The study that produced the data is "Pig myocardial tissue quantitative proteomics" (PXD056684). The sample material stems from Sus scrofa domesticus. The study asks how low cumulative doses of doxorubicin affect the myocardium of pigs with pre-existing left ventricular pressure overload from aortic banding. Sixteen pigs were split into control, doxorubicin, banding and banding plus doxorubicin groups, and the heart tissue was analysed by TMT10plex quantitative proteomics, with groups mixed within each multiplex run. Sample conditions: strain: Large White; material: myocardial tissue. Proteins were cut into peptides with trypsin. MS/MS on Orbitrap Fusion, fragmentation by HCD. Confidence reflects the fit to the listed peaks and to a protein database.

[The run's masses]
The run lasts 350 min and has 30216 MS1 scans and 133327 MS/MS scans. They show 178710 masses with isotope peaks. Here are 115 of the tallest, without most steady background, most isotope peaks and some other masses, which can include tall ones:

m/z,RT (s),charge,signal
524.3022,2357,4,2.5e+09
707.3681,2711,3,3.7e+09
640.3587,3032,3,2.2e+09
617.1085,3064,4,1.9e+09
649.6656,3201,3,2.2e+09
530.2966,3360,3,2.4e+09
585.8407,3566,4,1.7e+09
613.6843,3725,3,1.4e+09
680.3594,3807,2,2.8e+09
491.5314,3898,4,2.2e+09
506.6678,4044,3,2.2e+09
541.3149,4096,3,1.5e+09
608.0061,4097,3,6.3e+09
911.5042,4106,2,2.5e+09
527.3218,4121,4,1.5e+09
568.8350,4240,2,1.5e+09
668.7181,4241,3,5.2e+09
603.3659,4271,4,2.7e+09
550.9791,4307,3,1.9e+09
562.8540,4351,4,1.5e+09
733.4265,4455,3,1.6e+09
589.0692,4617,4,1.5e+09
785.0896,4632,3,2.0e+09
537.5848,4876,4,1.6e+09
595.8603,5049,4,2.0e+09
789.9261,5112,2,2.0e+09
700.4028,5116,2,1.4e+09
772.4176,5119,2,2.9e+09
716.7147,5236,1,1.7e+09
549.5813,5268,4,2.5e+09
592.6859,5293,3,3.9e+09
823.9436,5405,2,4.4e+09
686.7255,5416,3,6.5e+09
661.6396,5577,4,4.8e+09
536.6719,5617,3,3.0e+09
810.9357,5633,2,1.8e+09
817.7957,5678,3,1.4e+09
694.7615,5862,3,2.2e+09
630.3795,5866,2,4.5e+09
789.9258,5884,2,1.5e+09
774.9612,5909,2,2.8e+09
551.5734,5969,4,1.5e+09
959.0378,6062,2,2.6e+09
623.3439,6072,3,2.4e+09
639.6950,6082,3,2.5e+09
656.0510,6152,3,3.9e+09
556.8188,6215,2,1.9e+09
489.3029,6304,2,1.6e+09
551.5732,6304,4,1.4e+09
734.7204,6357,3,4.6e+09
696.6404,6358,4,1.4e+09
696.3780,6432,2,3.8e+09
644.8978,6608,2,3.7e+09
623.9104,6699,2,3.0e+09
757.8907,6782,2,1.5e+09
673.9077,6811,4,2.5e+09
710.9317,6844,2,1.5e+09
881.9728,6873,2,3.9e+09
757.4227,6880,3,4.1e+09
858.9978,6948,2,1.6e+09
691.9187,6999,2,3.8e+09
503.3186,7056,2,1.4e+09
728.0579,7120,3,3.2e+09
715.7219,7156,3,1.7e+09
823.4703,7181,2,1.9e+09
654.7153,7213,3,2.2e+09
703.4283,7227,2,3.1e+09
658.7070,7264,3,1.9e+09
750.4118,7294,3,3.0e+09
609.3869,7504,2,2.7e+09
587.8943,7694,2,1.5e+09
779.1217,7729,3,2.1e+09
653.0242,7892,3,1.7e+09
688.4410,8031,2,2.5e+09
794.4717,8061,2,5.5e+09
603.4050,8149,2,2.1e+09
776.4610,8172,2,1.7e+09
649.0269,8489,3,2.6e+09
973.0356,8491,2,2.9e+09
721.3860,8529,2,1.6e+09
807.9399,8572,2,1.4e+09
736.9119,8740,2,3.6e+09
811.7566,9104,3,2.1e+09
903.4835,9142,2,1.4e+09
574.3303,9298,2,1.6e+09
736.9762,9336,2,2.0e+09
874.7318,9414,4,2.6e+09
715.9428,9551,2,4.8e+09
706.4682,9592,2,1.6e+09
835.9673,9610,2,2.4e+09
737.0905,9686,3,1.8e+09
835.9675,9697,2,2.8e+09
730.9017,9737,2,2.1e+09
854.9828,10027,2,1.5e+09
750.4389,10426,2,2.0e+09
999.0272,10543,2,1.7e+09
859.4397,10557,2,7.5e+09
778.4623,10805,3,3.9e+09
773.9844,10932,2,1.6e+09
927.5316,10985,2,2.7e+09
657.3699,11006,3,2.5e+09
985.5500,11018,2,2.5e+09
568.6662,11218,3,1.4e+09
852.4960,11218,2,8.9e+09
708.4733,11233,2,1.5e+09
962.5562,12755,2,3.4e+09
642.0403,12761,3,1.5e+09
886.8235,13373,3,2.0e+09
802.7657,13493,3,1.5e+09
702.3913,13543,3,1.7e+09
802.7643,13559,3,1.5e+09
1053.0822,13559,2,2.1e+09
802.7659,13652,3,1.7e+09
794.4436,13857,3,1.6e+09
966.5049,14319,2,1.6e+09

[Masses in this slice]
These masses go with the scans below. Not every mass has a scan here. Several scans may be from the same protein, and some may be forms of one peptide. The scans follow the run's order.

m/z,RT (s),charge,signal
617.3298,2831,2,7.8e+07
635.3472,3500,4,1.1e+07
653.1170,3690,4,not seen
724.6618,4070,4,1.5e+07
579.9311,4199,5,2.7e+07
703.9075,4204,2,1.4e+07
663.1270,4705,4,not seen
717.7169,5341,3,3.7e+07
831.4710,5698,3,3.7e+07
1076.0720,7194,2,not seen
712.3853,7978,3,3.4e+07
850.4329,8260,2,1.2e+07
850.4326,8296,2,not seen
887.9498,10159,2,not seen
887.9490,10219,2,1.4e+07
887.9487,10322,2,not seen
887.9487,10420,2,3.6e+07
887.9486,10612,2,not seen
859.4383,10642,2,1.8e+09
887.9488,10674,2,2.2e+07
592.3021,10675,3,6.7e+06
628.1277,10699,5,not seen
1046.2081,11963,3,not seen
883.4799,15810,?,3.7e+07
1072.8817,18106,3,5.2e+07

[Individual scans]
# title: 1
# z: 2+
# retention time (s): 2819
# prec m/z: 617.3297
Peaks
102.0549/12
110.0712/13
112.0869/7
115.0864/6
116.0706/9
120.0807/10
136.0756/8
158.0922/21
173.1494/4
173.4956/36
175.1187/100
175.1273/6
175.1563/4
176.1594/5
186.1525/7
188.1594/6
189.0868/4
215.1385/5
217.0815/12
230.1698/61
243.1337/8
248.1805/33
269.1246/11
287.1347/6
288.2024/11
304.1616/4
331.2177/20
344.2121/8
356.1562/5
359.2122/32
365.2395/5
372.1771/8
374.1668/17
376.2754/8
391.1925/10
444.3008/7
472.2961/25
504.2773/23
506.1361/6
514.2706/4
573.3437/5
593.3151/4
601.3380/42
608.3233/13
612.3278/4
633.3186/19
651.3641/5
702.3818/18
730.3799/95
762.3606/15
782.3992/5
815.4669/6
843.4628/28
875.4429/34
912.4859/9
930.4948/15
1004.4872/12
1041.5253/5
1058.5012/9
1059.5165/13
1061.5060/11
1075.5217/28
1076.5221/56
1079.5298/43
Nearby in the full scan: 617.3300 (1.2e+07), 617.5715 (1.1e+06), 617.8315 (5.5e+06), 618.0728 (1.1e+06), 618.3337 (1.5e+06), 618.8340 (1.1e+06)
Fragment assignments: 175.1187 = y1 +R | 304.1616 = y2 +E | 391.1925 = y3 +S | 504.2773 = y4 +I | 633.3186 = y5 +E | 762.3606 = y6 +E | 875.4429 = y7 +L | 359.2122 = b1 +(+229.16)-E | 472.2961 = b2 +L | 601.3380 = b3 +E | 730.3799 = b4 +E | 843.4628 = b5 +I | 930.4948 = b6 +S | 158.0922 = y1-NH3 | 287.1347 = y2-NH3 | 374.1668 = y3-NH3 | 912.4859 = b6-H2O | 1041.5253 = b7-H2O | 331.2177 = a1 | 444.3008 = a2 | 573.3437 = a3 | 702.3818 = a4 | 815.4669 = a5 | 608.3233 = p-H2O^2+ | 189.0868 = SE-CO internal | 215.1385 = LE-CO internal | 217.0815 = SE internal | 243.1337 = LE internal | 372.1771 = LEE internal | 102.0549 = E immonium | 112.0869 = R-NH3 immonium | 230.1698 = whole tag
Proposed peptide: (+229.16)-ELEEISER
Match confidence: tentative, 50%
Next best: (+229.16)-ELEELSER, tentative, 50%
I/L variants: identical fragment masses.
Source protein: Myosin-7 (MYH7, P79293) (or a close relative)

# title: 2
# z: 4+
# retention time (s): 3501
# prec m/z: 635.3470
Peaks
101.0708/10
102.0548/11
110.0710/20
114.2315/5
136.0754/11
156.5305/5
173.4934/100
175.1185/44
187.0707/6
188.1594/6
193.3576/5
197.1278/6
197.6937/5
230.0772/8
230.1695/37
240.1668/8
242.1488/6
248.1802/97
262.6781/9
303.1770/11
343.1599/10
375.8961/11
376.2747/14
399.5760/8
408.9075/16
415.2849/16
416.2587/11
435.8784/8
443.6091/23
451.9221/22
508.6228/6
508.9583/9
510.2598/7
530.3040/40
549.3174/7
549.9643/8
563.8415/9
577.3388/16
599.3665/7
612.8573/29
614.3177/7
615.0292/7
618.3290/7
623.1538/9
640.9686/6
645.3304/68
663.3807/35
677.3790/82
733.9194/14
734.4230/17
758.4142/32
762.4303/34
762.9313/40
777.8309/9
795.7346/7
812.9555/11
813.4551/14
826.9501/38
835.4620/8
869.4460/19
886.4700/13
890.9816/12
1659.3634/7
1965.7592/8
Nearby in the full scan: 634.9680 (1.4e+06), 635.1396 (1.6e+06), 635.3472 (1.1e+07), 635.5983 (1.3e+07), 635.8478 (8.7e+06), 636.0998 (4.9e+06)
Fragment assignments: 175.1185 = y1 +R | 303.1770 = y2 +Q | 416.2587 = y3 +L | 530.3040 = y4 +N | 645.3304 = y5 +D | 758.4142 = y6 +I | 886.4700 = y7 +Q | 577.3388 = b6^2+ | 612.8573 = b7^2+ +A | 408.9075 = b7^3+ | 677.3790 = b8^2+ +E | 451.9221 = b8^3+ | 733.9194 = b9^2+ +L | 762.4303 = b10^2+ +G | 508.6228 = b10^3+ | 826.9501 = b11^2+ +E | 890.9816 = b12^2+ +Q | 869.4460 = y7-NH3 | 187.0707 = AD internal | 230.0772 = DN internal | 242.1488 = QI internal | 343.1599 = IDN internal | 101.0708 = Q immonium | 102.0548 = E immonium | 110.0710 = H immonium | 230.1695 = whole tag | 508.9583 = b10^3+ isotope | 734.4230 = b9^2+ isotope | 762.9313 = b10^2+ isotope
Proposed peptide: (+229.16)-K(+229.16)H(+57.02)ADSVAELGEQIDNLQR
Match confidence: leaning, 70%
Source protein: Myosin-7 (MYH7, P79293) (or a close relative), if the peptide is right

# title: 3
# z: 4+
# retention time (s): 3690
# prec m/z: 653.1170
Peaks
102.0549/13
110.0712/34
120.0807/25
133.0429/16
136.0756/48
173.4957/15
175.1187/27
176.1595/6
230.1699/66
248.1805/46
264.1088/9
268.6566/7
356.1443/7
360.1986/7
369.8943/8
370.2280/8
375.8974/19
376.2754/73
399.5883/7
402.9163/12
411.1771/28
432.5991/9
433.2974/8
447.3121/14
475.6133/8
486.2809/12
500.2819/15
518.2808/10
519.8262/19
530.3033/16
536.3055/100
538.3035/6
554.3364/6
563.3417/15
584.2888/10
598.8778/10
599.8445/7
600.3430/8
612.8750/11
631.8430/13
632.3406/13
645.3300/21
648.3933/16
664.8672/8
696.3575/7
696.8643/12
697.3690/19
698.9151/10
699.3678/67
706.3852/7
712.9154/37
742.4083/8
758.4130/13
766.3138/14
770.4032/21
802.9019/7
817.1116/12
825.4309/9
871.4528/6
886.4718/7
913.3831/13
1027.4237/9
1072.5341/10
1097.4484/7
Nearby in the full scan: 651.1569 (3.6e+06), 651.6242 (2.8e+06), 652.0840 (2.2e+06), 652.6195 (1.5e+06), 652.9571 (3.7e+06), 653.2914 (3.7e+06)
Fragment assignments: 175.1187 = y1 +R | 530.3033 = y4 +NLQ | 645.3300 = y5 +D | 758.4130 = y6 +I | 886.4718 = y7 +Q | 1072.5341 = y9 +GE | 519.8262 = b5^2+ | 563.3417 = b6^2+ +S | 375.8974 = b6^3+ | 612.8750 = b7^2+ +V | 648.3933 = b8^2+ +A | 432.5991 = b8^3+ | 712.9154 = b9^2+ +E | 475.6133 = b9^3+ | 554.3364 = b6-H2O^2+ | 102.0549 = E immonium | 110.0712 = H immonium | 230.1699 = whole tag
Proposed peptide: K(+229.16)K(+229.16)HADSVAELGEQIDNLQR
Match confidence: leaning, 80%
Next best: (+229.16)-KK(+229.16)HADSVAELGEQIDNLQR, doubtful, 15%
Positional isomers that this scan does not fully resolve.
Source protein: Myosin-7 (MYH7, P79293) (or a close relative)

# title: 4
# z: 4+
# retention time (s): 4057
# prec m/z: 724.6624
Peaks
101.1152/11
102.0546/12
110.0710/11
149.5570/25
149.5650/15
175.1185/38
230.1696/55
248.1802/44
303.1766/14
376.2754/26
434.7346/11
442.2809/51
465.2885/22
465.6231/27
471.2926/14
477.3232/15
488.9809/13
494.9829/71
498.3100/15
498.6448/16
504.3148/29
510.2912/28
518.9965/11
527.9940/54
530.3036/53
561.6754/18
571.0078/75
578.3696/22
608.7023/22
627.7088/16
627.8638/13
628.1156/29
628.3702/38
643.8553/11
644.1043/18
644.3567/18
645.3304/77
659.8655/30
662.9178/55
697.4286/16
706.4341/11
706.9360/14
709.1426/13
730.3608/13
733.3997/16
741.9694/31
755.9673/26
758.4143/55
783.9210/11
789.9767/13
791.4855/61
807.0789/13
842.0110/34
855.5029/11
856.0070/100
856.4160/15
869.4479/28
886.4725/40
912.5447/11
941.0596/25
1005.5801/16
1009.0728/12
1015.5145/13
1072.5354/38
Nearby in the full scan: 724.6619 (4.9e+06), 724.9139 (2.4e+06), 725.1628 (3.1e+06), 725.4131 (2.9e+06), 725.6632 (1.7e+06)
Fragment assignments: 175.1185 = y1 +R | 303.1766 = y2 +Q | 530.3036 = y4 +NL | 645.3304 = y5 +D | 758.4143 = y6 +I | 886.4725 = y7 +Q | 1015.5145 = y8 +E | 1072.5354 = y9 +G | 662.9178 = b5^2+ | 442.2809 = b5^3+ | 706.4341 = b6^2+ +S | 471.2926 = b6^3+ | 755.9673 = b7^2+ +V | 504.3148 = b7^3+ | 791.4855 = b8^2+ +A | 527.9940 = b8^3+ | 856.0070 = b9^2+ +E | 571.0078 = b9^3+ | 912.5447 = b10^2+ +L | 608.7023 = b10^3+ | 941.0596 = b11^2+ +G | 627.7088 = b11^3+ | 1005.5801 = b12^2+ +E | 869.4479 = y7-NH3 | 434.7346 = y7-H2O^2+ | 697.4286 = b6-H2O^2+ | 102.0546 = E immonium | 110.0710 = H immonium | 230.1696 = whole tag | 706.9360 = b6^2+ isotope
Proposed peptide: (+229.16)-K(+229.16)K(+229.16)H(+57.02)ADSVAELGEQIDNLQR
Match confidence: leaning, 70%
Source protein: Myosin-7 (MYH7, P79293) (or a close relative), if the peptide is right

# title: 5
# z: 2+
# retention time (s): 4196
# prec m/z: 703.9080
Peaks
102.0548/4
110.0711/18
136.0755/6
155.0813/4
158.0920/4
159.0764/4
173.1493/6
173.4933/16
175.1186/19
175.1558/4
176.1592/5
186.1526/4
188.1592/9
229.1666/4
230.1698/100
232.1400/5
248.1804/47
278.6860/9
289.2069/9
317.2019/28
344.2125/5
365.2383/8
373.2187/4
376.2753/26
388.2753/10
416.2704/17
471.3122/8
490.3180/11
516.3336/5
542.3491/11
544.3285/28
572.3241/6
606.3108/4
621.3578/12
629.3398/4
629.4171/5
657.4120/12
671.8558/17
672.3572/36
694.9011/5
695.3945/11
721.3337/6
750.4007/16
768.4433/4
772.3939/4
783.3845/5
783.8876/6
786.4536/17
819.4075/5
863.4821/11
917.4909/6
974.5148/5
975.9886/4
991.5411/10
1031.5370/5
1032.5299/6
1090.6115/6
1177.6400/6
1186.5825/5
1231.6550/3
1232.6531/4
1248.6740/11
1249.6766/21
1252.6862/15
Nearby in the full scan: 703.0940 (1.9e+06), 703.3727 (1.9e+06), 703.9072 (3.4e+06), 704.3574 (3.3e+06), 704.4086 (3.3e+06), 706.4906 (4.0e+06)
Fragment assignments: 376.2753 = y1 +K(+229.16) | 490.3180 = y2 +N | 621.3578 = y3 +M | 750.4007 = y4 +E | 863.4821 = y5 +I | 991.5411 = y6 +Q | 1090.6115 = y7 +V | 317.2019 = b1 +(+229.16)-S | 416.2704 = b2 +V | 544.3285 = b3 +Q | 657.4120 = b4 +I | 786.4536 = b5 +E | 917.4909 = b6 +M | 1031.5370 = b7 +N | 974.5148 = y6-NH3 | 768.4433 = b5-H2O | 289.2069 = a1 | 388.2753 = a2 | 516.3336 = a3 | 629.4171 = a4 | 694.9011 = p-H2O^2+ | 695.3945 = p-NH3^2+ | 102.0548 = E immonium | 230.1698 = whole tag
Proposed peptide: (+229.16)-SVQIEMNK(+229.16)
Match confidence: confident, 99%
Source protein: Myosin-7 (MYH7, P79293)

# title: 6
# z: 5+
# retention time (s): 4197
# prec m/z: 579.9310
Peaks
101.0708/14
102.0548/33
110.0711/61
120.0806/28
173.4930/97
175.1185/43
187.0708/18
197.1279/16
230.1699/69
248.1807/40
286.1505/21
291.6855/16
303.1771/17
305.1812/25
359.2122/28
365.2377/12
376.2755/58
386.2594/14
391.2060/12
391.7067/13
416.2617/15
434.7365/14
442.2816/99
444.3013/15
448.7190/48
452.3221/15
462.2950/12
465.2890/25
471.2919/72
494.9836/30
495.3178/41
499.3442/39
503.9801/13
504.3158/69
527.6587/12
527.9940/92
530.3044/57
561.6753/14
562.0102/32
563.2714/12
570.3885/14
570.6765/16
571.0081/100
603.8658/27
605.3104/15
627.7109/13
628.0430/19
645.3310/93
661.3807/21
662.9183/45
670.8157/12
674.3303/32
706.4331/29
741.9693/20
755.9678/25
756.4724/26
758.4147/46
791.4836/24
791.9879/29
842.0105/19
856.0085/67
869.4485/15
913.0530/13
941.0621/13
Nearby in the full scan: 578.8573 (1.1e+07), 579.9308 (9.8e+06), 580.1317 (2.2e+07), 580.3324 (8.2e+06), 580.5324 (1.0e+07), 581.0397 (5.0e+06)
Fragment assignments: 175.1185 = y1 +R | 303.1771 = y2 +Q | 416.2617 = y3 +L | 530.3044 = y4 +N | 645.3310 = y5 +D | 758.4147 = y6 +I | 662.9183 = b5^2+ | 442.2816 = b5^3+ | 706.4331 = b6^2+ +S | 471.2919 = b6^3+ | 755.9678 = b7^2+ +V | 504.3158 = b7^3+ | 791.4836 = b8^2+ +A | 527.9940 = b8^3+ | 856.0085 = b9^2+ +E | 571.0081 = b9^3+ | 941.0621 = b11^2+ +LG | 627.7109 = b11^3+ | 286.1505 = y2-NH3 | 869.4485 = y7-NH3 | 434.7365 = y7-H2O^2+ | 187.0708 = AD internal | 101.0708 = Q immonium | 102.0548 = E immonium | 110.0711 = H immonium | 230.1699 = whole tag | 628.0430 = b11^3+ isotope | 756.4724 = b7^2+ isotope | 791.9879 = b8^2+ isotope
Proposed peptide: (+229.16)-K(+229.16)K(+229.16)H(+57.02)ADSVAELGEQIDNLQR
Match confidence: leaning, 70%
Source protein: Myosin-7 (MYH7, P79293) (or a close relative), if the peptide is right

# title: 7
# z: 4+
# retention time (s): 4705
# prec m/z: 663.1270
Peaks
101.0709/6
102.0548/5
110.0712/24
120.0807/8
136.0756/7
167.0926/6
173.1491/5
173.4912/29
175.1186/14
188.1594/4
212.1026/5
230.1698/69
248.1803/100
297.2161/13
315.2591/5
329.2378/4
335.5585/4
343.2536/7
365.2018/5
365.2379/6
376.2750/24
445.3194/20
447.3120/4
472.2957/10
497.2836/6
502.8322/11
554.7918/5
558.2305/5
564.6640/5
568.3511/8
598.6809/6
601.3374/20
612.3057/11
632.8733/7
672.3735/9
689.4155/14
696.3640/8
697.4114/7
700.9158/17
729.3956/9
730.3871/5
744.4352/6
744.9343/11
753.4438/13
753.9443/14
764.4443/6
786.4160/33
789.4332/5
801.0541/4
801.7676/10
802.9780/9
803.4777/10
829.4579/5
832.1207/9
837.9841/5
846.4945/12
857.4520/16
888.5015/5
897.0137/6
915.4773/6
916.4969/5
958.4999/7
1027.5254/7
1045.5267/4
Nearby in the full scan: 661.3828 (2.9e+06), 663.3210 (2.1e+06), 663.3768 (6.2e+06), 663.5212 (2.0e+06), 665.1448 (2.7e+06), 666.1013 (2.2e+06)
Fragment assignments: 175.1186 = y1 +R | 445.3194 = y3^2+ +K(+229.16)K(+229.16) | 297.2161 = y3^3+ | 502.8322 = y4^2+ +N(+0.98) | 335.5585 = y4^3+ | 568.3511 = y5^2+ +M | 632.8733 = y6^2+ +E | 689.4155 = y7^2+ +I | 753.4438 = y8^2+ +Q | 802.9780 = y9^2+ +V | 846.4945 = y10^2+ +S | 564.6640 = y10^3+ | 897.0137 = y11^2+ +T | 343.2536 = b1 +(+229.16)-L | 472.2957 = b2 +E | 601.3374 = b3 +E | 672.3735 = b4 +A | 729.3956 = b5 +G | 786.4160 = b6 +G | 857.4520 = b7 +A | 958.4999 = b8 +T | 1045.5267 = b9 +S | 744.4352 = y8-H2O^2+ | 744.9343 = y8-NH3^2+ | 837.9841 = y10-NH3^2+ | 888.5015 = y11-NH3^2+ | 1027.5254 = b9-H2O | 315.2591 = a1 | 829.4579 = a7 | 101.0709 = Q immonium | 102.0548 = E immonium | 230.1698 = whole tag | 753.9443 = y8^2+ isotope | 803.4777 = y9^2+ isotope
Proposed peptide: (+229.16)-LEEAGGATSVQIEMN(+0.98)K(+229.16)K(+229.16)R
Match confidence: confident, 99%
Source protein: Myosin-7 (MYH7, P79293)

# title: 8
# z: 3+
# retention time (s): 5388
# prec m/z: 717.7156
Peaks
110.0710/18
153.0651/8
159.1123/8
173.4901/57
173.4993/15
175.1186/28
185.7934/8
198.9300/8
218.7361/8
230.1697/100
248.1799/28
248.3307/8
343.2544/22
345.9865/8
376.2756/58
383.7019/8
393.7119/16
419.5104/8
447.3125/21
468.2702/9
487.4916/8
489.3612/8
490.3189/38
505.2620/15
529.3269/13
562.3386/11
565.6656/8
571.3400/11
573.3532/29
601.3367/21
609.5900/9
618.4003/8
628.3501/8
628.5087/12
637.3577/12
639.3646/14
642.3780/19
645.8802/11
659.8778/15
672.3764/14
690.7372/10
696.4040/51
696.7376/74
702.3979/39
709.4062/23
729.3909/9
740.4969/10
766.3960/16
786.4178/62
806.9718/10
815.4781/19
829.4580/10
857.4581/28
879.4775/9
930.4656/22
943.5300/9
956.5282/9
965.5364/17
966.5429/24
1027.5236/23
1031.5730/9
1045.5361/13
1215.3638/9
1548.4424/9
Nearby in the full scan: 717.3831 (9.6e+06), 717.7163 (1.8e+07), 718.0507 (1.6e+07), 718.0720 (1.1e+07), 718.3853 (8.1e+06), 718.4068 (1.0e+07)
Against scan 7, this peptide measures about 498.35 Da lighter. Recurring here: that scan's b1, b3, b4, b5, b6, b7 and b9. Shifted by that mass, divided by the ion's charge: scan 7's y6^2+ to 383.7019 (y4^2+ here).
Fragment assignments: 376.2756 = y1 +K(+229.16) | 490.3189 = y2 +N | 637.3577 = y3 +M(+15.99) | 766.3960 = y4 +E | 383.7019 = y4^2+ | 879.4775 = y5 +I | 343.2544 = b1 +(+229.16)-L | 601.3367 = b3 +EE | 672.3764 = b4 +A | 729.3909 = b5 +G | 786.4178 = b6 +G | 857.4581 = b7 +A | 1045.5361 = b9 +TS | 573.3532 = y3-CH4SO | 702.3979 = y4-CH4SO | 815.4781 = y5-CH4SO | 1027.5236 = b9-H2O | 829.4580 = a7 | 230.1697 = whole tag
Proposed peptide: (+229.16)-LEEAGGATSVQIEM(+15.99)NK(+229.16)
Match confidence: confident, 99%
Source protein: Myosin-7 (MYH7, P79293)

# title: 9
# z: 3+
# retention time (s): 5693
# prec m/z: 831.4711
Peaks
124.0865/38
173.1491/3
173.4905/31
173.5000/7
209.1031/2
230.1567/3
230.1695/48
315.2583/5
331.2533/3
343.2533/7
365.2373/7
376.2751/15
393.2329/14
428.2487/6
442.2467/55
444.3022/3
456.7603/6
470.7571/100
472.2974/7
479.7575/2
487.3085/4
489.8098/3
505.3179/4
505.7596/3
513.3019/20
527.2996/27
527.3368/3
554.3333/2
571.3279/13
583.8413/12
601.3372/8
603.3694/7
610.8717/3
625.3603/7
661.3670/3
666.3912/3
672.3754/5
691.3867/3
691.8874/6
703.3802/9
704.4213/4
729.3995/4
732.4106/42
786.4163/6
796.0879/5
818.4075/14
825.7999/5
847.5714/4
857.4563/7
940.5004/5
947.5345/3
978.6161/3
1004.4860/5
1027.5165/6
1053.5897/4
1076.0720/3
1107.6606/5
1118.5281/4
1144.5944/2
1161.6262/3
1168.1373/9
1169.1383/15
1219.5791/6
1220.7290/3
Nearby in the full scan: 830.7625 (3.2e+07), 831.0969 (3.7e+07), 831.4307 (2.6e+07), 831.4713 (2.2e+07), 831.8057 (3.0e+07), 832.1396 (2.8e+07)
Relative to scan 7, this peptide measures about 157.09 Da lighter. Shared peaks include that scan's b1, b2, b3, b4, b5, b6 and b7. Shifted by that mass, divided by the ion's charge: that scan's y5^2+ to 489.8098 (y4^2+ here), y6^2+ to 554.3333 (y5^2+ here), y7^2+ to 610.8717 (y6^2+ here).
Fragment assignments: 376.2751 = y1 +K(+229.16) | 847.5714 = y3 +NK(+229.16) | 978.6161 = y4 +M | 489.8098 = y4^2+ | 1107.6606 = y5 +E | 554.3333 = y5^2+ | 1220.7290 = y6 +I | 610.8717 = y6^2+ | 343.2533 = b1 +(+229.16)-L | 472.2974 = b2 +E | 601.3372 = b3 +E | 672.3754 = b4 +A | 729.3995 = b5 +G | 786.4163 = b6 +G | 857.4563 = b7 +A | 1144.5944 = b10 +TSV | 666.3912 = y7-NH3^2+ | 940.5004 = b8-H2O | 1027.5165 = b9-H2O | 315.2583 = a1 | 444.3022 = a2 | 825.7999 = p-NH3^3+ | 230.1695 = whole tag
Proposed peptide: (+229.16)-LEEAGGATSVQIEMNK(+229.16)K(+229.16)
Match confidence: confident, 99%
Source protein: Myosin-7 (MYH7, P79293)

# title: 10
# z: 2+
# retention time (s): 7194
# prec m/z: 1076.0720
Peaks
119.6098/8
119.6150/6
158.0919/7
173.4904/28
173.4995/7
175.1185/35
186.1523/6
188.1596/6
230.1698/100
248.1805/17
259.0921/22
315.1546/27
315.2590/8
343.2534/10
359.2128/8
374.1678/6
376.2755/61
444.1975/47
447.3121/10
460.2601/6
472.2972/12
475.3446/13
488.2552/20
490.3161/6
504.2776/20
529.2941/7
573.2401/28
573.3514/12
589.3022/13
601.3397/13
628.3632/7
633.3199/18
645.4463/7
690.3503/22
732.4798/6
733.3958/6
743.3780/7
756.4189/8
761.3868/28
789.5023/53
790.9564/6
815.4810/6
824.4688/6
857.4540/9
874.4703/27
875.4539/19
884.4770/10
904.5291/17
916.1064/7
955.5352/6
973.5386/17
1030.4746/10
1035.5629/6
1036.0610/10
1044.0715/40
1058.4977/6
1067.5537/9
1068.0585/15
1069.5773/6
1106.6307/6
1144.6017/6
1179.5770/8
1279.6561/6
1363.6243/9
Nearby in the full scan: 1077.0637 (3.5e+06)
The same neutral mass as scan 8, in a different charge state, but 30 min later. Recurring here: scan 8's b1, b3, b7, y1 and y2.
Fragment assignments: 376.2755 = y1 +K(+229.16) | 490.3161 = y2 +N | 343.2534 = b1 +(+229.16)-L | 472.2972 = b2 +E | 601.3397 = b3 +E | 857.4540 = b7 | 1144.6017 = b10 +TSV | 573.3514 = y3-CH4SO | 815.4810 = y5-CH4SO | 315.2590 = a1 | 1044.0715 = p-CH4SO^2+ | 1067.5537 = p-NH3^2+ | 230.1698 = whole tag | 1068.0585 = p-NH3^2+ isotope
Proposed peptide: (+229.16)-LEEAGGATSVQIEM(+15.99)NK(+229.16)
Match confidence: fairly confident, 90%
Source protein: Myosin-7 (MYH7, P79293)

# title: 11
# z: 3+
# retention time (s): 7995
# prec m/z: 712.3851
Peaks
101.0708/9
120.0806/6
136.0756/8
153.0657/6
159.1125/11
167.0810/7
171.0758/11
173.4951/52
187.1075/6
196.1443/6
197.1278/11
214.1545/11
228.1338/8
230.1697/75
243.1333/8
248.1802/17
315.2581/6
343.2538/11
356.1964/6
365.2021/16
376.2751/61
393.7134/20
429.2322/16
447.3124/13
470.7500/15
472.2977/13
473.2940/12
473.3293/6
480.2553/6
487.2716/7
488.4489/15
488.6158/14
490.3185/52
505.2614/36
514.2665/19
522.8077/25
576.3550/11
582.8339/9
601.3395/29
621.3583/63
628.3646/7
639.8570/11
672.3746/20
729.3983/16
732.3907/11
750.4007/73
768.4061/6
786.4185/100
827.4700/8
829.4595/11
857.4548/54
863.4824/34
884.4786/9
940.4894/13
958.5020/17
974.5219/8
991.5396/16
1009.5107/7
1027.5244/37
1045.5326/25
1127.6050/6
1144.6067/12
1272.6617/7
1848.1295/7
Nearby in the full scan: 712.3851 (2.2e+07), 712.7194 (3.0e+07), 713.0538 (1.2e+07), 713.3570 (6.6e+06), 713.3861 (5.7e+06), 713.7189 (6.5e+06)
Relative to scan 8, the neutral mass is about 15.99 Da lighter. Recurring here: that scan's b3, b4, b5, b6, b7, b9, y1 and y2. Shifted by that mass: scan 8's y3 to 621.3583, y4 to 750.4007, y5 to 863.4824.
Fragment assignments: 376.2751 = y1 +K(+229.16) | 490.3185 = y2 +N | 621.3583 = y3 +M | 750.4007 = y4 +E | 863.4824 = y5 +I | 991.5396 = y6 +Q | 732.3907 = y12^2+ | 343.2538 = b1 +(+229.16)-L | 472.2977 = b2 +E | 601.3395 = b3 +E | 672.3746 = b4 +A | 729.3983 = b5 +G | 786.4185 = b6 +G | 857.4548 = b7 +A | 958.5020 = b8 +T | 1045.5326 = b9 +S | 1144.6067 = b10 +V | 1272.6617 = b11 +Q | 473.2940 = y2-NH3 | 974.5219 = y6-NH3 | 487.2716 = y6-H2O^2+ | 768.4061 = b6-H2O | 940.4894 = b8-H2O | 1027.5244 = b9-H2O | 315.2581 = a1 | 829.4595 = a7 | 159.1125 = SV-CO internal | 187.1075 = SV internal | 228.1338 = VQ internal | 243.1333 = IE internal | 101.0708 = Q immonium | 230.1697 = whole tag
Proposed peptide: (+229.16)-LEEAGGATSVQIEMNK(+229.16)
Match confidence: confident, 99%
Source protein: Myosin-7 (MYH7, P79293)

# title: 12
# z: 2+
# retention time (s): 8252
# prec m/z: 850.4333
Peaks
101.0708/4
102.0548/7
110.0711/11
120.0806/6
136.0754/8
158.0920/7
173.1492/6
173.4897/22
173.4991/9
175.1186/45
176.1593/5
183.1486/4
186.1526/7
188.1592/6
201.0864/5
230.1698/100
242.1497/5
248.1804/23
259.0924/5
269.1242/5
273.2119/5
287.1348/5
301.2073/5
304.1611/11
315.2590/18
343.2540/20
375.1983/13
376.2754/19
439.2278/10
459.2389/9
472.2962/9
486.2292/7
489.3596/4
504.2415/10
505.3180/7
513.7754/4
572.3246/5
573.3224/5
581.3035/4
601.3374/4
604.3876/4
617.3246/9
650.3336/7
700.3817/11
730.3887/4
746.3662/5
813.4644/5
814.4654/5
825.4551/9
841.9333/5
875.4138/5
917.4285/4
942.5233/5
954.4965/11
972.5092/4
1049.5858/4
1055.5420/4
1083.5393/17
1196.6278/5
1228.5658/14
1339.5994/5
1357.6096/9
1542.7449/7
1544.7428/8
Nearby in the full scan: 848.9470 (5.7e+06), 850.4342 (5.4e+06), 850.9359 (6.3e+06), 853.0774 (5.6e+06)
Fragment assignments: 175.1186 = y1 +R | 304.1611 = y2 +E | 375.1983 = y3 +A | 504.2415 = y4 +E | 617.3246 = y5 +I | 746.3662 = y6 +E | 875.4138 = y7 +E | 1228.5658 = y10 +ELE(-18.01) | 1357.6096 = y11 +E | 343.2540 = b1 +(+229.16)-I | 472.2962 = b2 +E | 601.3374 = b3 +E | 825.4551 = b5 +LE(-18.01) | 954.4965 = b6 +E | 1083.5393 = b7 +E | 1196.6278 = b8 +I | 158.0920 = y1-NH3 | 287.1348 = y2-NH3 | 486.2292 = y4-H2O | 1339.5994 = y11-H2O | 315.2590 = a1 | 1055.5420 = a7 | 102.0548 = E immonium | 230.1698 = whole tag
Proposed peptide: (+229.16)-IEELE(-18.01)EEIEAER
Match confidence: fairly confident, 85%
Source protein: Myosin-7 (MYH7, P79293) (or a close relative)

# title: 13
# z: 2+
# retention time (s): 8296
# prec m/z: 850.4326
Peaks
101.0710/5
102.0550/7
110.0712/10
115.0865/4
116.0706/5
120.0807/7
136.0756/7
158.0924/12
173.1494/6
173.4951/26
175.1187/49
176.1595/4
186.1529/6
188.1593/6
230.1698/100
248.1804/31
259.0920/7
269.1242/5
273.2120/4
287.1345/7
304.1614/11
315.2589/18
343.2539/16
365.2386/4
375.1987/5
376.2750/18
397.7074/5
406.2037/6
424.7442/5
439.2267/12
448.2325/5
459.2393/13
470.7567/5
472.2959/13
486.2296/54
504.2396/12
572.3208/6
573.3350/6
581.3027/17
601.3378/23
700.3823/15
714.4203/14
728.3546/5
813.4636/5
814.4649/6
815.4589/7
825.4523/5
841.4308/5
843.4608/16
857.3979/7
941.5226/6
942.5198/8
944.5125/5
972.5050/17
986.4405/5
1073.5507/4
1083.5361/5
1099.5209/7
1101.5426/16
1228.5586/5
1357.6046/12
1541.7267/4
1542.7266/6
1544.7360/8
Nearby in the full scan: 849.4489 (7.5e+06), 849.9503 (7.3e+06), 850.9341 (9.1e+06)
Same precursor as scan 12. A modification may sit on another residue here, which would move the fragments between the two sites. Shared peaks include scan 12's b3, b7, y1, y2, y3, y4, y10 and y11.
Fragment assignments: 175.1187 = y1 +R | 304.1614 = y2 +E | 375.1987 = y3 +A | 504.2396 = y4 +E | 728.3546 = y6 +E(-18.01)I | 857.3979 = y7 +E | 986.4405 = y8 +E | 1099.5209 = y9 +L | 1228.5586 = y10 +E | 1357.6046 = y11 +E | 343.2539 = b1 +(+229.16)-I | 472.2959 = b2 +E | 601.3378 = b3 +E | 714.4203 = b4 +L | 843.4608 = b5 +E | 972.5050 = b6 +E | 1083.5361 = b7 +E(-18.01) | 158.0924 = y1-NH3 | 287.1345 = y2-NH3 | 486.2296 = y4-H2O | 825.4523 = b5-H2O | 315.2589 = a1 | 944.5125 = a6 | 841.4308 = p-H2O^2+ | 259.0920 = EE internal | 102.0550 = E immonium | 230.1698 = whole tag
Proposed peptide: (+229.16)-IEELEEE(-18.01)IEAER
Match confidence: tentative, 50%
Next best: (+229.16)-IEELEEEIE(-18.01)AER, doubtful, 15%; (+229.16)-IEELEEELE(-18.01)AER, doubtful, 15%
Source protein: Myosin-7 (MYH7, P79293) (or a close relative)

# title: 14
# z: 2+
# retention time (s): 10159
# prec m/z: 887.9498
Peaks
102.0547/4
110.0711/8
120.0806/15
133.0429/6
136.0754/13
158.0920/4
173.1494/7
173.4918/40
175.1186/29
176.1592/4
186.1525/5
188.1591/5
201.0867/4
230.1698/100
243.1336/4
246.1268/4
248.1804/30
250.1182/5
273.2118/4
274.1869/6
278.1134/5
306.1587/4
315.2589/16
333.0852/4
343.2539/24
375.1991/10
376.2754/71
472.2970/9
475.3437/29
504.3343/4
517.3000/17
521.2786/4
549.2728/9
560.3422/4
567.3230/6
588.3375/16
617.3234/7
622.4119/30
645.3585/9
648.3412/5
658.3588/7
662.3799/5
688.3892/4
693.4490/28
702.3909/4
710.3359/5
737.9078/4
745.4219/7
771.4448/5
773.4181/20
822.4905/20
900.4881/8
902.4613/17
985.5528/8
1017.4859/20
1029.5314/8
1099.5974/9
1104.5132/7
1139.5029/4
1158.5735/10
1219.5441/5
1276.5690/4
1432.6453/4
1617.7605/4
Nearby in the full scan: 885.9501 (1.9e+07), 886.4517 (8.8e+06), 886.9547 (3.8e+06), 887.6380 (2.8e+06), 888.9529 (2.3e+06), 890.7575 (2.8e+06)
Fragment assignments: 175.1186 = y1 +R | 375.1991 = y3 +AE | 617.3234 = y5 +IE | 1432.6453 = y11 | 343.2539 = b1 +(+229.16)-I | 472.2970 = b2 +E | 658.3588 = b3 +E(+57.02) | 771.4448 = b4 +L | 900.4881 = b5 +E | 1029.5314 = b6 +E | 1158.5735 = b7 +E | 158.0920 = y1-NH3 | 315.2589 = a1 | 102.0547 = E immonium | 230.1698 = whole tag
Proposed peptide: (+229.16)-IEE(+57.02)LEEEIEAER
Match confidence: tentative, 45%
Next best: (+229.16)-IEE(+57.02)LEEELEAER, tentative, 45%
I/L variants: identical fragment masses.
Source protein: Myosin-7 (MYH7, P79293) (or a close relative)

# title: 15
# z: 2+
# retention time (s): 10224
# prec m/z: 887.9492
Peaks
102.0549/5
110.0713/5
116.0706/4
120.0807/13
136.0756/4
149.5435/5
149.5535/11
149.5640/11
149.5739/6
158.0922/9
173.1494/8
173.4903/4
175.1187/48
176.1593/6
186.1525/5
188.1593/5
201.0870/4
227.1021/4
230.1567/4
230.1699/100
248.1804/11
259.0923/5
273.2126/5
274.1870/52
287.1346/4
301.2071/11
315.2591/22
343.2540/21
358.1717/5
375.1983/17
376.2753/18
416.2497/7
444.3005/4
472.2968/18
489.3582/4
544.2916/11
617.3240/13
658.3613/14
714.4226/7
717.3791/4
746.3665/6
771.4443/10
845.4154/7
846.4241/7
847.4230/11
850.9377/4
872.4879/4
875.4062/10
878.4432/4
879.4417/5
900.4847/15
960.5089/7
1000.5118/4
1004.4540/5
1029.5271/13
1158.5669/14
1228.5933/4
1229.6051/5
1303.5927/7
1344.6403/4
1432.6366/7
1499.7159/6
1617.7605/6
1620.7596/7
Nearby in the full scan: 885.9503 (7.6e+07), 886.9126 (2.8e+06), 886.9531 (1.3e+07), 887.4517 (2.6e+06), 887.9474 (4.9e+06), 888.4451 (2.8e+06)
Fragment assignments: 175.1187 = y1 +R | 375.1983 = y3 +AE | 617.3240 = y5 +IE | 746.3665 = y6 +E | 875.4062 = y7 +E | 1004.4540 = y8 +E | 1303.5927 = y10 +E(+57.02)L | 1432.6366 = y11 +E | 343.2540 = b1 +(+229.16)-I | 472.2968 = b2 +E | 658.3613 = b3 +E(+57.02) | 771.4443 = b4 +L | 900.4847 = b5 +E | 1029.5271 = b6 +E | 1158.5669 = b7 +E | 158.0922 = y1-NH3 | 287.1346 = y2-NH3 | 358.1717 = y3-NH3 | 315.2591 = a1 | 444.3005 = a2 | 872.4879 = a5 | 879.4417 = p-NH3^2+ | 102.0549 = E immonium | 230.1699 = whole tag
Proposed peptide: (+229.16)-IEE(+57.02)LEEEIEAER
Match confidence: tentative, 45%
Next best: (+229.16)-IEE(+57.02)LEEELEAER, tentative, 45%
I/L variants: identical fragment masses.
Source protein: Myosin-7 (MYH7, P79293) (or a close relative)

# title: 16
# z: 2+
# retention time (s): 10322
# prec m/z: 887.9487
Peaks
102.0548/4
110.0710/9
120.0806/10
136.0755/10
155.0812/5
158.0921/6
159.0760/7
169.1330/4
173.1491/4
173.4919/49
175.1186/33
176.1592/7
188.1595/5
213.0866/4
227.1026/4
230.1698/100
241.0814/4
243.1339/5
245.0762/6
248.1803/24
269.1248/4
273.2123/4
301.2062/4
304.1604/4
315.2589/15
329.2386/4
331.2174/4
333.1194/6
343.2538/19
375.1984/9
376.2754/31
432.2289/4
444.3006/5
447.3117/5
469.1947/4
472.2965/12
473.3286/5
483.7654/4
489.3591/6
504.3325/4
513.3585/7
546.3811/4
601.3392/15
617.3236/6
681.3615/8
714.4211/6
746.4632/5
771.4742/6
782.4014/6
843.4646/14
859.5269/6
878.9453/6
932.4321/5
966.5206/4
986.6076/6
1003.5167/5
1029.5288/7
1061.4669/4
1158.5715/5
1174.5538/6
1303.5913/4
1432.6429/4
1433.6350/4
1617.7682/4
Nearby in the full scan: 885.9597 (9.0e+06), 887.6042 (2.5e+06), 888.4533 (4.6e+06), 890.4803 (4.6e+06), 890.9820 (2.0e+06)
Fragment assignments: 175.1186 = y1 +R | 304.1604 = y2 +E | 375.1984 = y3 +A | 617.3236 = y5 +IE | 932.4321 = y7 +E(+57.02)E | 1061.4669 = y8 +E | 1174.5538 = y9 +L | 1303.5913 = y10 +E | 1432.6429 = y11 +E | 343.2538 = b1 +(+229.16)-I | 472.2965 = b2 +E | 601.3392 = b3 +E | 714.4211 = b4 +L | 843.4646 = b5 +E | 1029.5288 = b6 +E(+57.02) | 1158.5715 = b7 +E | 158.0921 = y1-NH3 | 315.2589 = a1 | 444.3006 = a2 | 878.9453 = p-H2O^2+ | 102.0548 = E immonium | 230.1698 = whole tag | 1433.6350 = y11 isotope
Proposed peptide: (+229.16)-IEELEE(+57.02)EIEAER
Match confidence: doubtful, 35%
Next best: (+229.16)-IEELEE(+57.02)ELEAER, doubtful, 35%
I/L variants: identical fragment masses.
Source protein: Myosin-7 (MYH7, P79293) (or a close relative), if the peptide is right

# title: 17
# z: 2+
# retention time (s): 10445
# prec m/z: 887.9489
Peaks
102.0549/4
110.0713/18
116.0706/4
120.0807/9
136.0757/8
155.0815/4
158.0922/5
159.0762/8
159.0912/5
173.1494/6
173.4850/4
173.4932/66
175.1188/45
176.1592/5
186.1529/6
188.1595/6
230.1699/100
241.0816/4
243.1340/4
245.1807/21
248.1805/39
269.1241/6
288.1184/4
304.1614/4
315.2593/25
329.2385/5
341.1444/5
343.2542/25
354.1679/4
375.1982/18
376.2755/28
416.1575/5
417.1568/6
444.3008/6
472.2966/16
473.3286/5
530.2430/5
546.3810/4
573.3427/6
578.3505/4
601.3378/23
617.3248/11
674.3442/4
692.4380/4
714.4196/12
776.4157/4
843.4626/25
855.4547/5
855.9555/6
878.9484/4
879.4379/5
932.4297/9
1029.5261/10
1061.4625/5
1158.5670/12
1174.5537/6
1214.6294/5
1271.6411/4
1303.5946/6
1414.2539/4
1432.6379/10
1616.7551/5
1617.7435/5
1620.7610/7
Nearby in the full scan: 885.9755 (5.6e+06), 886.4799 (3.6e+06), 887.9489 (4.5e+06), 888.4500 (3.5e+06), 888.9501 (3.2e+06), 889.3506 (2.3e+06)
Fragment assignments: 175.1188 = y1 +R | 304.1614 = y2 +E | 375.1982 = y3 +A | 617.3248 = y5 +IE | 932.4297 = y7 +E(+57.02)E | 1061.4625 = y8 +E | 1174.5537 = y9 +L | 1303.5946 = y10 +E | 1432.6379 = y11 +E | 343.2542 = b1 +(+229.16)-I | 472.2966 = b2 +E | 601.3378 = b3 +E | 714.4196 = b4 +L | 843.4626 = b5 +E | 1029.5261 = b6 +E(+57.02) | 1158.5670 = b7 +E | 1271.6411 = b8 +I | 158.0922 = y1-NH3 | 315.2593 = a1 | 444.3008 = a2 | 573.3427 = a3 | 878.9484 = p-H2O^2+ | 879.4379 = p-NH3^2+ | 102.0549 = E immonium | 230.1699 = whole tag
Proposed peptide: (+229.16)-IEELEE(+57.02)EIEAER
Match confidence: doubtful, 35%
Next best: (+229.16)-IEELEE(+57.02)ELEAER, doubtful, 35%
I/L variants: identical fragment masses.
Source protein: Myosin-7 (MYH7, P79293) (or a close relative), if the peptide is right

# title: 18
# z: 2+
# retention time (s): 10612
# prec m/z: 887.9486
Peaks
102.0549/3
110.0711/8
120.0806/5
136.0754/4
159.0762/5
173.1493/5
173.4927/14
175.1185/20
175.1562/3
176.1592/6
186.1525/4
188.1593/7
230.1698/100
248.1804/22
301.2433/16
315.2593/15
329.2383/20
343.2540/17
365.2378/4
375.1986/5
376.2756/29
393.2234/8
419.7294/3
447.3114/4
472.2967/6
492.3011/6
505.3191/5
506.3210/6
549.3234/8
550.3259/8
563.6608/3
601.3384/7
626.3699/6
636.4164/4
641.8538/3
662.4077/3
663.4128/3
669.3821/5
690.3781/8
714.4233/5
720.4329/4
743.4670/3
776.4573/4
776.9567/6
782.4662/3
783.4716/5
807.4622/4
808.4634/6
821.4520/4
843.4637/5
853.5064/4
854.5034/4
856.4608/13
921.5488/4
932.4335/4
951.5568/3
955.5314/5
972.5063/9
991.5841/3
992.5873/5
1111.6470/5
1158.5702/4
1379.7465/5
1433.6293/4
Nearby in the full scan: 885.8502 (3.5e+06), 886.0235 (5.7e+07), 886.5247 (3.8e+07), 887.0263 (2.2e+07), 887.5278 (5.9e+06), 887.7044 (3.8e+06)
Fragment assignments: 175.1185 = y1 +R | 375.1986 = y3 +AE | 932.4335 = y7 | 343.2540 = b1 +(+229.16)-I | 472.2967 = b2 +E | 601.3384 = b3 +E | 714.4233 = b4 +L | 843.4637 = b5 +E | 972.5063 = b6 +E | 1158.5702 = b7 +E(+57.02) | 315.2593 = a1 | 102.0549 = E immonium | 230.1698 = whole tag
Proposed peptide: (+229.16)-IEELEEE(+57.02)IEAER
Match confidence: tentative, 45%
Next best: (+229.16)-IEELEEE(+57.02)LEAER, tentative, 45%
I/L variants: identical fragment masses.
Source protein: Myosin-7 (MYH7, P79293) (or a close relative)

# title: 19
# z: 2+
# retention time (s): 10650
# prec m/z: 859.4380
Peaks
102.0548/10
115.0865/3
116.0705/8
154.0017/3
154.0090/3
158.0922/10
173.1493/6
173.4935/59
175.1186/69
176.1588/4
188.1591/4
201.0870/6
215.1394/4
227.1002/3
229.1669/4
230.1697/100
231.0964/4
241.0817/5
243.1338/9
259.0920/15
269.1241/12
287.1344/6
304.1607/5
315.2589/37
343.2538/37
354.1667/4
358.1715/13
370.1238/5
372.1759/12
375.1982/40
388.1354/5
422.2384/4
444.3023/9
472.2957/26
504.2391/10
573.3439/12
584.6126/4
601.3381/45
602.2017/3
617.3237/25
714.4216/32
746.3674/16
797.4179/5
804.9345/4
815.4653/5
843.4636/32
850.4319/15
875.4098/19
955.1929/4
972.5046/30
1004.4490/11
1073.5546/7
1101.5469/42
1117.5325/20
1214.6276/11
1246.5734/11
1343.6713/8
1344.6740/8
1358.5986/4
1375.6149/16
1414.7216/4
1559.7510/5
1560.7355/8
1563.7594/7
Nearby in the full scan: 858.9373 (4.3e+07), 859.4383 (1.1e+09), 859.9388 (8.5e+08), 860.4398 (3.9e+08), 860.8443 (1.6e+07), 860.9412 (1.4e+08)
Fragment assignments: 175.1186 = y1 +R | 304.1607 = y2 +E | 375.1982 = y3 +A | 504.2391 = y4 +E | 617.3237 = y5 +I | 746.3674 = y6 +E | 875.4098 = y7 +E | 1004.4490 = y8 +E | 1117.5325 = y9 +L | 1246.5734 = y10 +E | 1375.6149 = y11 +E | 343.2538 = b1 +(+229.16)-I | 472.2957 = b2 +E | 601.3381 = b3 +E | 714.4216 = b4 +L | 843.4636 = b5 +E | 972.5046 = b6 +E | 1101.5469 = b7 +E | 1214.6276 = b8 +I | 1343.6713 = b9 +E | 1414.7216 = b10 +A | 158.0922 = y1-NH3 | 287.1344 = y2-NH3 | 358.1715 = y3-NH3 | 1358.5986 = y11-NH3 | 315.2589 = a1 | 444.3023 = a2 | 573.3439 = a3 | 815.4653 = a5 | 1073.5546 = a7 | 850.4319 = p-H2O^2+ | 201.0870 = EA internal | 215.1394 = EL-CO internal | 231.0964 = EE-CO internal | 241.0817 = EE-H2O internal | 243.1338 = EL internal | 259.0920 = EE internal | 354.1667 = EEL-H2O internal | 370.1238 = EEE-H2O internal | 372.1759 = EEL internal | 388.1354 = EEE internal | 102.0548 = E immonium | 230.1697 = whole tag | 1344.6740 = b9 isotope
Proposed peptide: (+229.16)-IEELEEEIEAER
Match confidence: tentative, 50%
Next best: (+229.16)-IEELEEELEAER, tentative, 50%
I/L variants: identical fragment masses.
Source protein: Myosin-7 (MYH7, P79293) (or a close relative)

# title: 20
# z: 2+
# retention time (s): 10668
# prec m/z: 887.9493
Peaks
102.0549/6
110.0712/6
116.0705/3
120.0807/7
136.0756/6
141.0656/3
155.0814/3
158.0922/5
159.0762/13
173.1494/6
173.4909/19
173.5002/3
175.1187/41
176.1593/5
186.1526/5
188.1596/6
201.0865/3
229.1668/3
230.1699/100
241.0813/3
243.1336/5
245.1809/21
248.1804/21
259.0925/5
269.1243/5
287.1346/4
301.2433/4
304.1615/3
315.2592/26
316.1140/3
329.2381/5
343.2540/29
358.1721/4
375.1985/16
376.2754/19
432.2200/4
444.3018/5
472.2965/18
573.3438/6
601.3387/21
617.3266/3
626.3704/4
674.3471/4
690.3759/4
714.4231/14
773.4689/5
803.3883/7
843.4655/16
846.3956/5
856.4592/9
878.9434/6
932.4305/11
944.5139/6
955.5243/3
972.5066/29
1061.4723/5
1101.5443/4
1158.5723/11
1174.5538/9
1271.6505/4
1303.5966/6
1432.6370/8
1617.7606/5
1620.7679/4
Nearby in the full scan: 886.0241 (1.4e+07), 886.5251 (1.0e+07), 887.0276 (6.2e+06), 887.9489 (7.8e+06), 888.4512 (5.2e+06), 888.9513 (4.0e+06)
Fragment assignments: 175.1187 = y1 +R | 304.1615 = y2 +E | 375.1985 = y3 +A | 617.3266 = y5 +IE | 803.3883 = y6 +E(+57.02) | 932.4305 = y7 +E | 1061.4723 = y8 +E | 1174.5538 = y9 +L | 1303.5966 = y10 +E | 1432.6370 = y11 +E | 343.2540 = b1 +(+229.16)-I | 472.2965 = b2 +E | 601.3387 = b3 +E | 714.4231 = b4 +L | 843.4655 = b5 +E | 972.5066 = b6 +E | 1158.5723 = b7 +E(+57.02) | 1271.6505 = b8 +I | 158.0922 = y1-NH3 | 287.1346 = y2-NH3 | 358.1721 = y3-NH3 | 315.2592 = a1 | 444.3018 = a2 | 573.3438 = a3 | 944.5139 = a6 | 878.9434 = p-H2O^2+ | 201.0865 = EA internal | 241.0813 = EE-H2O internal | 243.1336 = EL internal | 259.0925 = EE internal | 316.1140 = EE(+57.02) internal | 102.0549 = E immonium | 230.1699 = whole tag
Proposed peptide: (+229.16)-IEELEEE(+57.02)IEAER
Match confidence: doubtful, 35%
Next best: (+229.16)-IEELEEE(+57.02)LEAER, doubtful, 35%
I/L variants: identical fragment masses.
Source protein: Myosin-7 (MYH7, P79293) (or a close relative), if the peptide is right

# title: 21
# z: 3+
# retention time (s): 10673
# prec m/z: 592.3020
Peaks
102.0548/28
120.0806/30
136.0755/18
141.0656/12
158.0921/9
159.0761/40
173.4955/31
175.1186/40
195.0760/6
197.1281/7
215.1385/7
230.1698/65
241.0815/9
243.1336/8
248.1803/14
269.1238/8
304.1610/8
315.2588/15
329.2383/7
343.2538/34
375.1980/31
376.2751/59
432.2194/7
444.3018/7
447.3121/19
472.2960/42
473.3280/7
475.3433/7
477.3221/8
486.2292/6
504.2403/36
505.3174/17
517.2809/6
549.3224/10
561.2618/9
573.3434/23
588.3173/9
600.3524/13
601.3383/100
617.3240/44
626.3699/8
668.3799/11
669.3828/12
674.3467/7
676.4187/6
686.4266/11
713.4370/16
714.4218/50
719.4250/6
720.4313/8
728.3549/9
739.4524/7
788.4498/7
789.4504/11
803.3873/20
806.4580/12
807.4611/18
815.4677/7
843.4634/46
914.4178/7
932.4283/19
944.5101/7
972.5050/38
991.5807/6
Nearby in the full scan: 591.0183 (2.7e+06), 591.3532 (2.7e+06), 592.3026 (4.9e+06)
Fragment assignments: 175.1186 = y1 +R | 304.1610 = y2 +E | 375.1980 = y3 +A | 504.2403 = y4 +E | 617.3240 = y5 +I | 803.3873 = y6 +E(+57.02) | 932.4283 = y7 +E | 343.2538 = b1 +(+229.16)-I | 472.2960 = b2 +E | 601.3383 = b3 +E | 714.4218 = b4 +L | 843.4634 = b5 +E | 972.5050 = b6 +E | 158.0921 = y1-NH3 | 486.2292 = y4-H2O | 914.4178 = y7-H2O | 315.2588 = a1 | 444.3018 = a2 | 573.3434 = a3 | 686.4266 = a4 | 815.4677 = a5 | 944.5101 = a6 | 215.1385 = EL-CO internal | 243.1336 = EL internal | 102.0548 = E immonium | 230.1698 = whole tag
Proposed peptide: (+229.16)-IEELEEE(+57.02)IEAER
Match confidence: doubtful, 35%
Next best: (+229.16)-IEELEEE(+57.02)LEAER, doubtful, 35%
I/L variants: identical fragment masses.
Source protein: Myosin-7 (MYH7, P79293) (or a close relative), if the peptide is right

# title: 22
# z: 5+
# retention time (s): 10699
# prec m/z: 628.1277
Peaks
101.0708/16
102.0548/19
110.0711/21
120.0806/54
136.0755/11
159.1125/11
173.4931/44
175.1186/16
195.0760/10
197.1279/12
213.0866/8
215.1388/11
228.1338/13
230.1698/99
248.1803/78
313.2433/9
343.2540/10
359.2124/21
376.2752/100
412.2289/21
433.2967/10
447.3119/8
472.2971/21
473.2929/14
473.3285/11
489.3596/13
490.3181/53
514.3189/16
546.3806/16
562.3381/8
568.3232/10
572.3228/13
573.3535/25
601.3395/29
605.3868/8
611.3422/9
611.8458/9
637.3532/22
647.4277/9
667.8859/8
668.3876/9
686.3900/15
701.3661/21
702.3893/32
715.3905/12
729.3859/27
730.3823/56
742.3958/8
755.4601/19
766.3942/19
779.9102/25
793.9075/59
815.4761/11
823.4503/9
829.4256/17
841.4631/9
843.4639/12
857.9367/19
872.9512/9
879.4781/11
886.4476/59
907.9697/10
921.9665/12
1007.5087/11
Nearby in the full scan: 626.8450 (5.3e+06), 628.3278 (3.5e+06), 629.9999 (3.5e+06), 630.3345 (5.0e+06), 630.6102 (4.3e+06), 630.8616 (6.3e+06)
Relative to scan 8, the neutral mass is about 985.48 Da heavier. The peaks in common include scan 8's y1, y2, y3, y4 and y5.
Fragment assignments: 376.2752 = y1 +K(+229.16) | 490.3181 = y2 +N | 637.3532 = y3 +M(+15.99) | 766.3942 = y4 +E | 879.4781 = y5 +I | 359.2124 = b1 +(+229.16)-E | 472.2971 = b2 +L | 601.3395 = b3 +E | 730.3823 = b4 +E | 843.4639 = b5 +I | 729.3859 = b10^2+ | 793.9075 = b11^2+ +E | 829.4256 = b12^2+ +A | 857.9367 = b13^2+ +G | 886.4476 = b14^2+ +G | 921.9665 = b15^2+ +A | 473.2929 = y2-NH3 | 573.3535 = y3-CH4SO | 815.4761 = y5-CH4SO | 702.3893 = a4 | 228.1338 = VQ internal | 101.0708 = Q immonium | 102.0548 = E immonium | 230.1698 = whole tag
Proposed peptide: (+229.16)-ELEEISERLEEAGGATSVQIEM(+15.99)NK(+229.16)
Match confidence: confident, 99%
Source protein: Myosin-7 (MYH7, P79293)

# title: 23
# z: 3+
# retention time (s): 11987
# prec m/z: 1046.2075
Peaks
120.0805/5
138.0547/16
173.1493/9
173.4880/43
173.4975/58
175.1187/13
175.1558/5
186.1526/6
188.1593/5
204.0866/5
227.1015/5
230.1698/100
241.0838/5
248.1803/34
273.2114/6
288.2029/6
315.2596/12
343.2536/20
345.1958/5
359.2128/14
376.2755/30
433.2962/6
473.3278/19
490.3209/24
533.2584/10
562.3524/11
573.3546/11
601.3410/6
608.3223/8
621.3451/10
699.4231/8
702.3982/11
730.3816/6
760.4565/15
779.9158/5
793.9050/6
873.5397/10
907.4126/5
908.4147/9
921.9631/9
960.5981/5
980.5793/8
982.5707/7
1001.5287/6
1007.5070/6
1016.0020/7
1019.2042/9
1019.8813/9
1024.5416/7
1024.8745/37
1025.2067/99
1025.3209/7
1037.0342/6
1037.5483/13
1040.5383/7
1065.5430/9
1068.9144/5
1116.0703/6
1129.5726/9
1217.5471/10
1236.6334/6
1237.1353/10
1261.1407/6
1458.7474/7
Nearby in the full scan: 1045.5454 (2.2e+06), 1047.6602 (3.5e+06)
The same neutral mass as scan 22, in a different charge state, but 21 min later. The peaks in common include scan 22's b1, b3, b4, b11^2+, b15^2+, y1 and y2.
Fragment assignments: 376.2755 = y1 +K(+229.16) | 490.3209 = y2 +N | 359.2128 = b1 +(+229.16)-E | 601.3410 = b3 +LE | 730.3816 = b4 +E | 608.3223 = b8^2+ | 793.9050 = b11^2+ +LEE | 921.9631 = b15^2+ | 1016.0020 = b17^2+ +TS | 1065.5430 = b18^2+ +V | 1129.5726 = b19^2+ +Q | 702.3982 = y4-CH4SO | 1007.5070 = b17-NH3^2+ | 573.3546 = a3 | 1024.8745 = p-CH4SO^3+ | 1040.5383 = p-NH3^3+ | 230.1698 = whole tag | 1025.2067 = p-CH4SO^3+ isotope
Proposed peptide: (+229.16)-ELEEISERLEEAGGATSVQIEM(+15.99)NK(+229.16)
Match confidence: fairly confident, 90%
Source protein: Myosin-7 (MYH7, P79293)

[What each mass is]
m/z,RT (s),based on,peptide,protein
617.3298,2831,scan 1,(+229.16)-ELEEISER (I or L uncertain),MYH7 (or a close relative)
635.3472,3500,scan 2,(+229.16)-K(+229.16)H(+57.02)ADSVAELGEQIDNLQR (uncertain),"MYH7 (or a close relative), if the peptide is right"
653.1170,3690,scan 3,K(+229.16)K(+229.16)HADSVAELGEQIDNLQR (site uncertain),MYH7 (or a close relative)
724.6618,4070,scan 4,(+229.16)-K(+229.16)K(+229.16)H(+57.02)ADSVAELGEQIDNLQR (uncertain),"MYH7 (or a close relative), if the peptide is right"
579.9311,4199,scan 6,(+229.16)-K(+229.16)K(+229.16)H(+57.02)ADSVAELGEQIDNLQR (uncertain),"MYH7 (or a close relative), if the peptide is right"
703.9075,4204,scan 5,(+229.16)-SVQIEMNK(+229.16),MYH7
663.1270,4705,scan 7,(+229.16)-LEEAGGATSVQIEMN(+0.98)K(+229.16)K(+229.16)R,MYH7
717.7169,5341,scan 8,(+229.16)-LEEAGGATSVQIEM(+15.99)NK(+229.16),MYH7
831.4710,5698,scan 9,(+229.16)-LEEAGGATSVQIEMNK(+229.16)K(+229.16),MYH7
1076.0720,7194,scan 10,(+229.16)-LEEAGGATSVQIEM(+15.99)NK(+229.16),MYH7
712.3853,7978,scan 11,(+229.16)-LEEAGGATSVQIEMNK(+229.16),MYH7
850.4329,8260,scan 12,(+229.16)-IEELE(-18.01)EEIEAER,MYH7 (or a close relative)
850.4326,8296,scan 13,(+229.16)-IEELEEE(-18.01)IEAER (site uncertain),MYH7 (or a close relative)
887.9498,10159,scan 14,(+229.16)-IEE(+57.02)LEEEIEAER (I or L uncertain),MYH7 (or a close relative)
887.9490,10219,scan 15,(+229.16)-IEE(+57.02)LEEEIEAER (I or L uncertain),MYH7 (or a close relative)
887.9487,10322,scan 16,(+229.16)-IEELEE(+57.02)EIEAER (only a guess),"MYH7 (or a close relative), if the peptide is right"
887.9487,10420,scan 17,(+229.16)-IEELEE(+57.02)EIEAER (only a guess),"MYH7 (or a close relative), if the peptide is right"
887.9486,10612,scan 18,(+229.16)-IEELEEE(+57.02)IEAER (I or L uncertain),MYH7 (or a close relative)
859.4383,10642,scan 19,(+229.16)-IEELEEEIEAER (I or L uncertain),MYH7 (or a close relative)
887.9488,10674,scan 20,(+229.16)-IEELEEE(+57.02)IEAER (only a guess),"MYH7 (or a close relative), if the peptide is right"
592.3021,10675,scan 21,(+229.16)-IEELEEE(+57.02)IEAER (only a guess),"MYH7 (or a close relative), if the peptide is right"
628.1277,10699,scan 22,(+229.16)-ELEEISERLEEAGGATSVQIEM(+15.99)NK(+229.16),MYH7
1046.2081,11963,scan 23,(+229.16)-ELEEISERLEEAGGATSVQIEM(+15.99)NK(+229.16),MYH7
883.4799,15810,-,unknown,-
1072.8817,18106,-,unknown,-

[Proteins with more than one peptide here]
- Scans 1, 3, 5, 7, 8, 9, 10, 11, 12, 13, 14, 15, 18, 19, 22 and 23: 8 peptides of Myosin-7 (MYH7, P79293). These scans cover residues 1115-1126, 1142-1167 and 1194-1212 of its 1935 residues. 3 of the peptides could also come from a close relative. Scans 2, 4, 6, 16, 17, 20 and 21 may belong here too.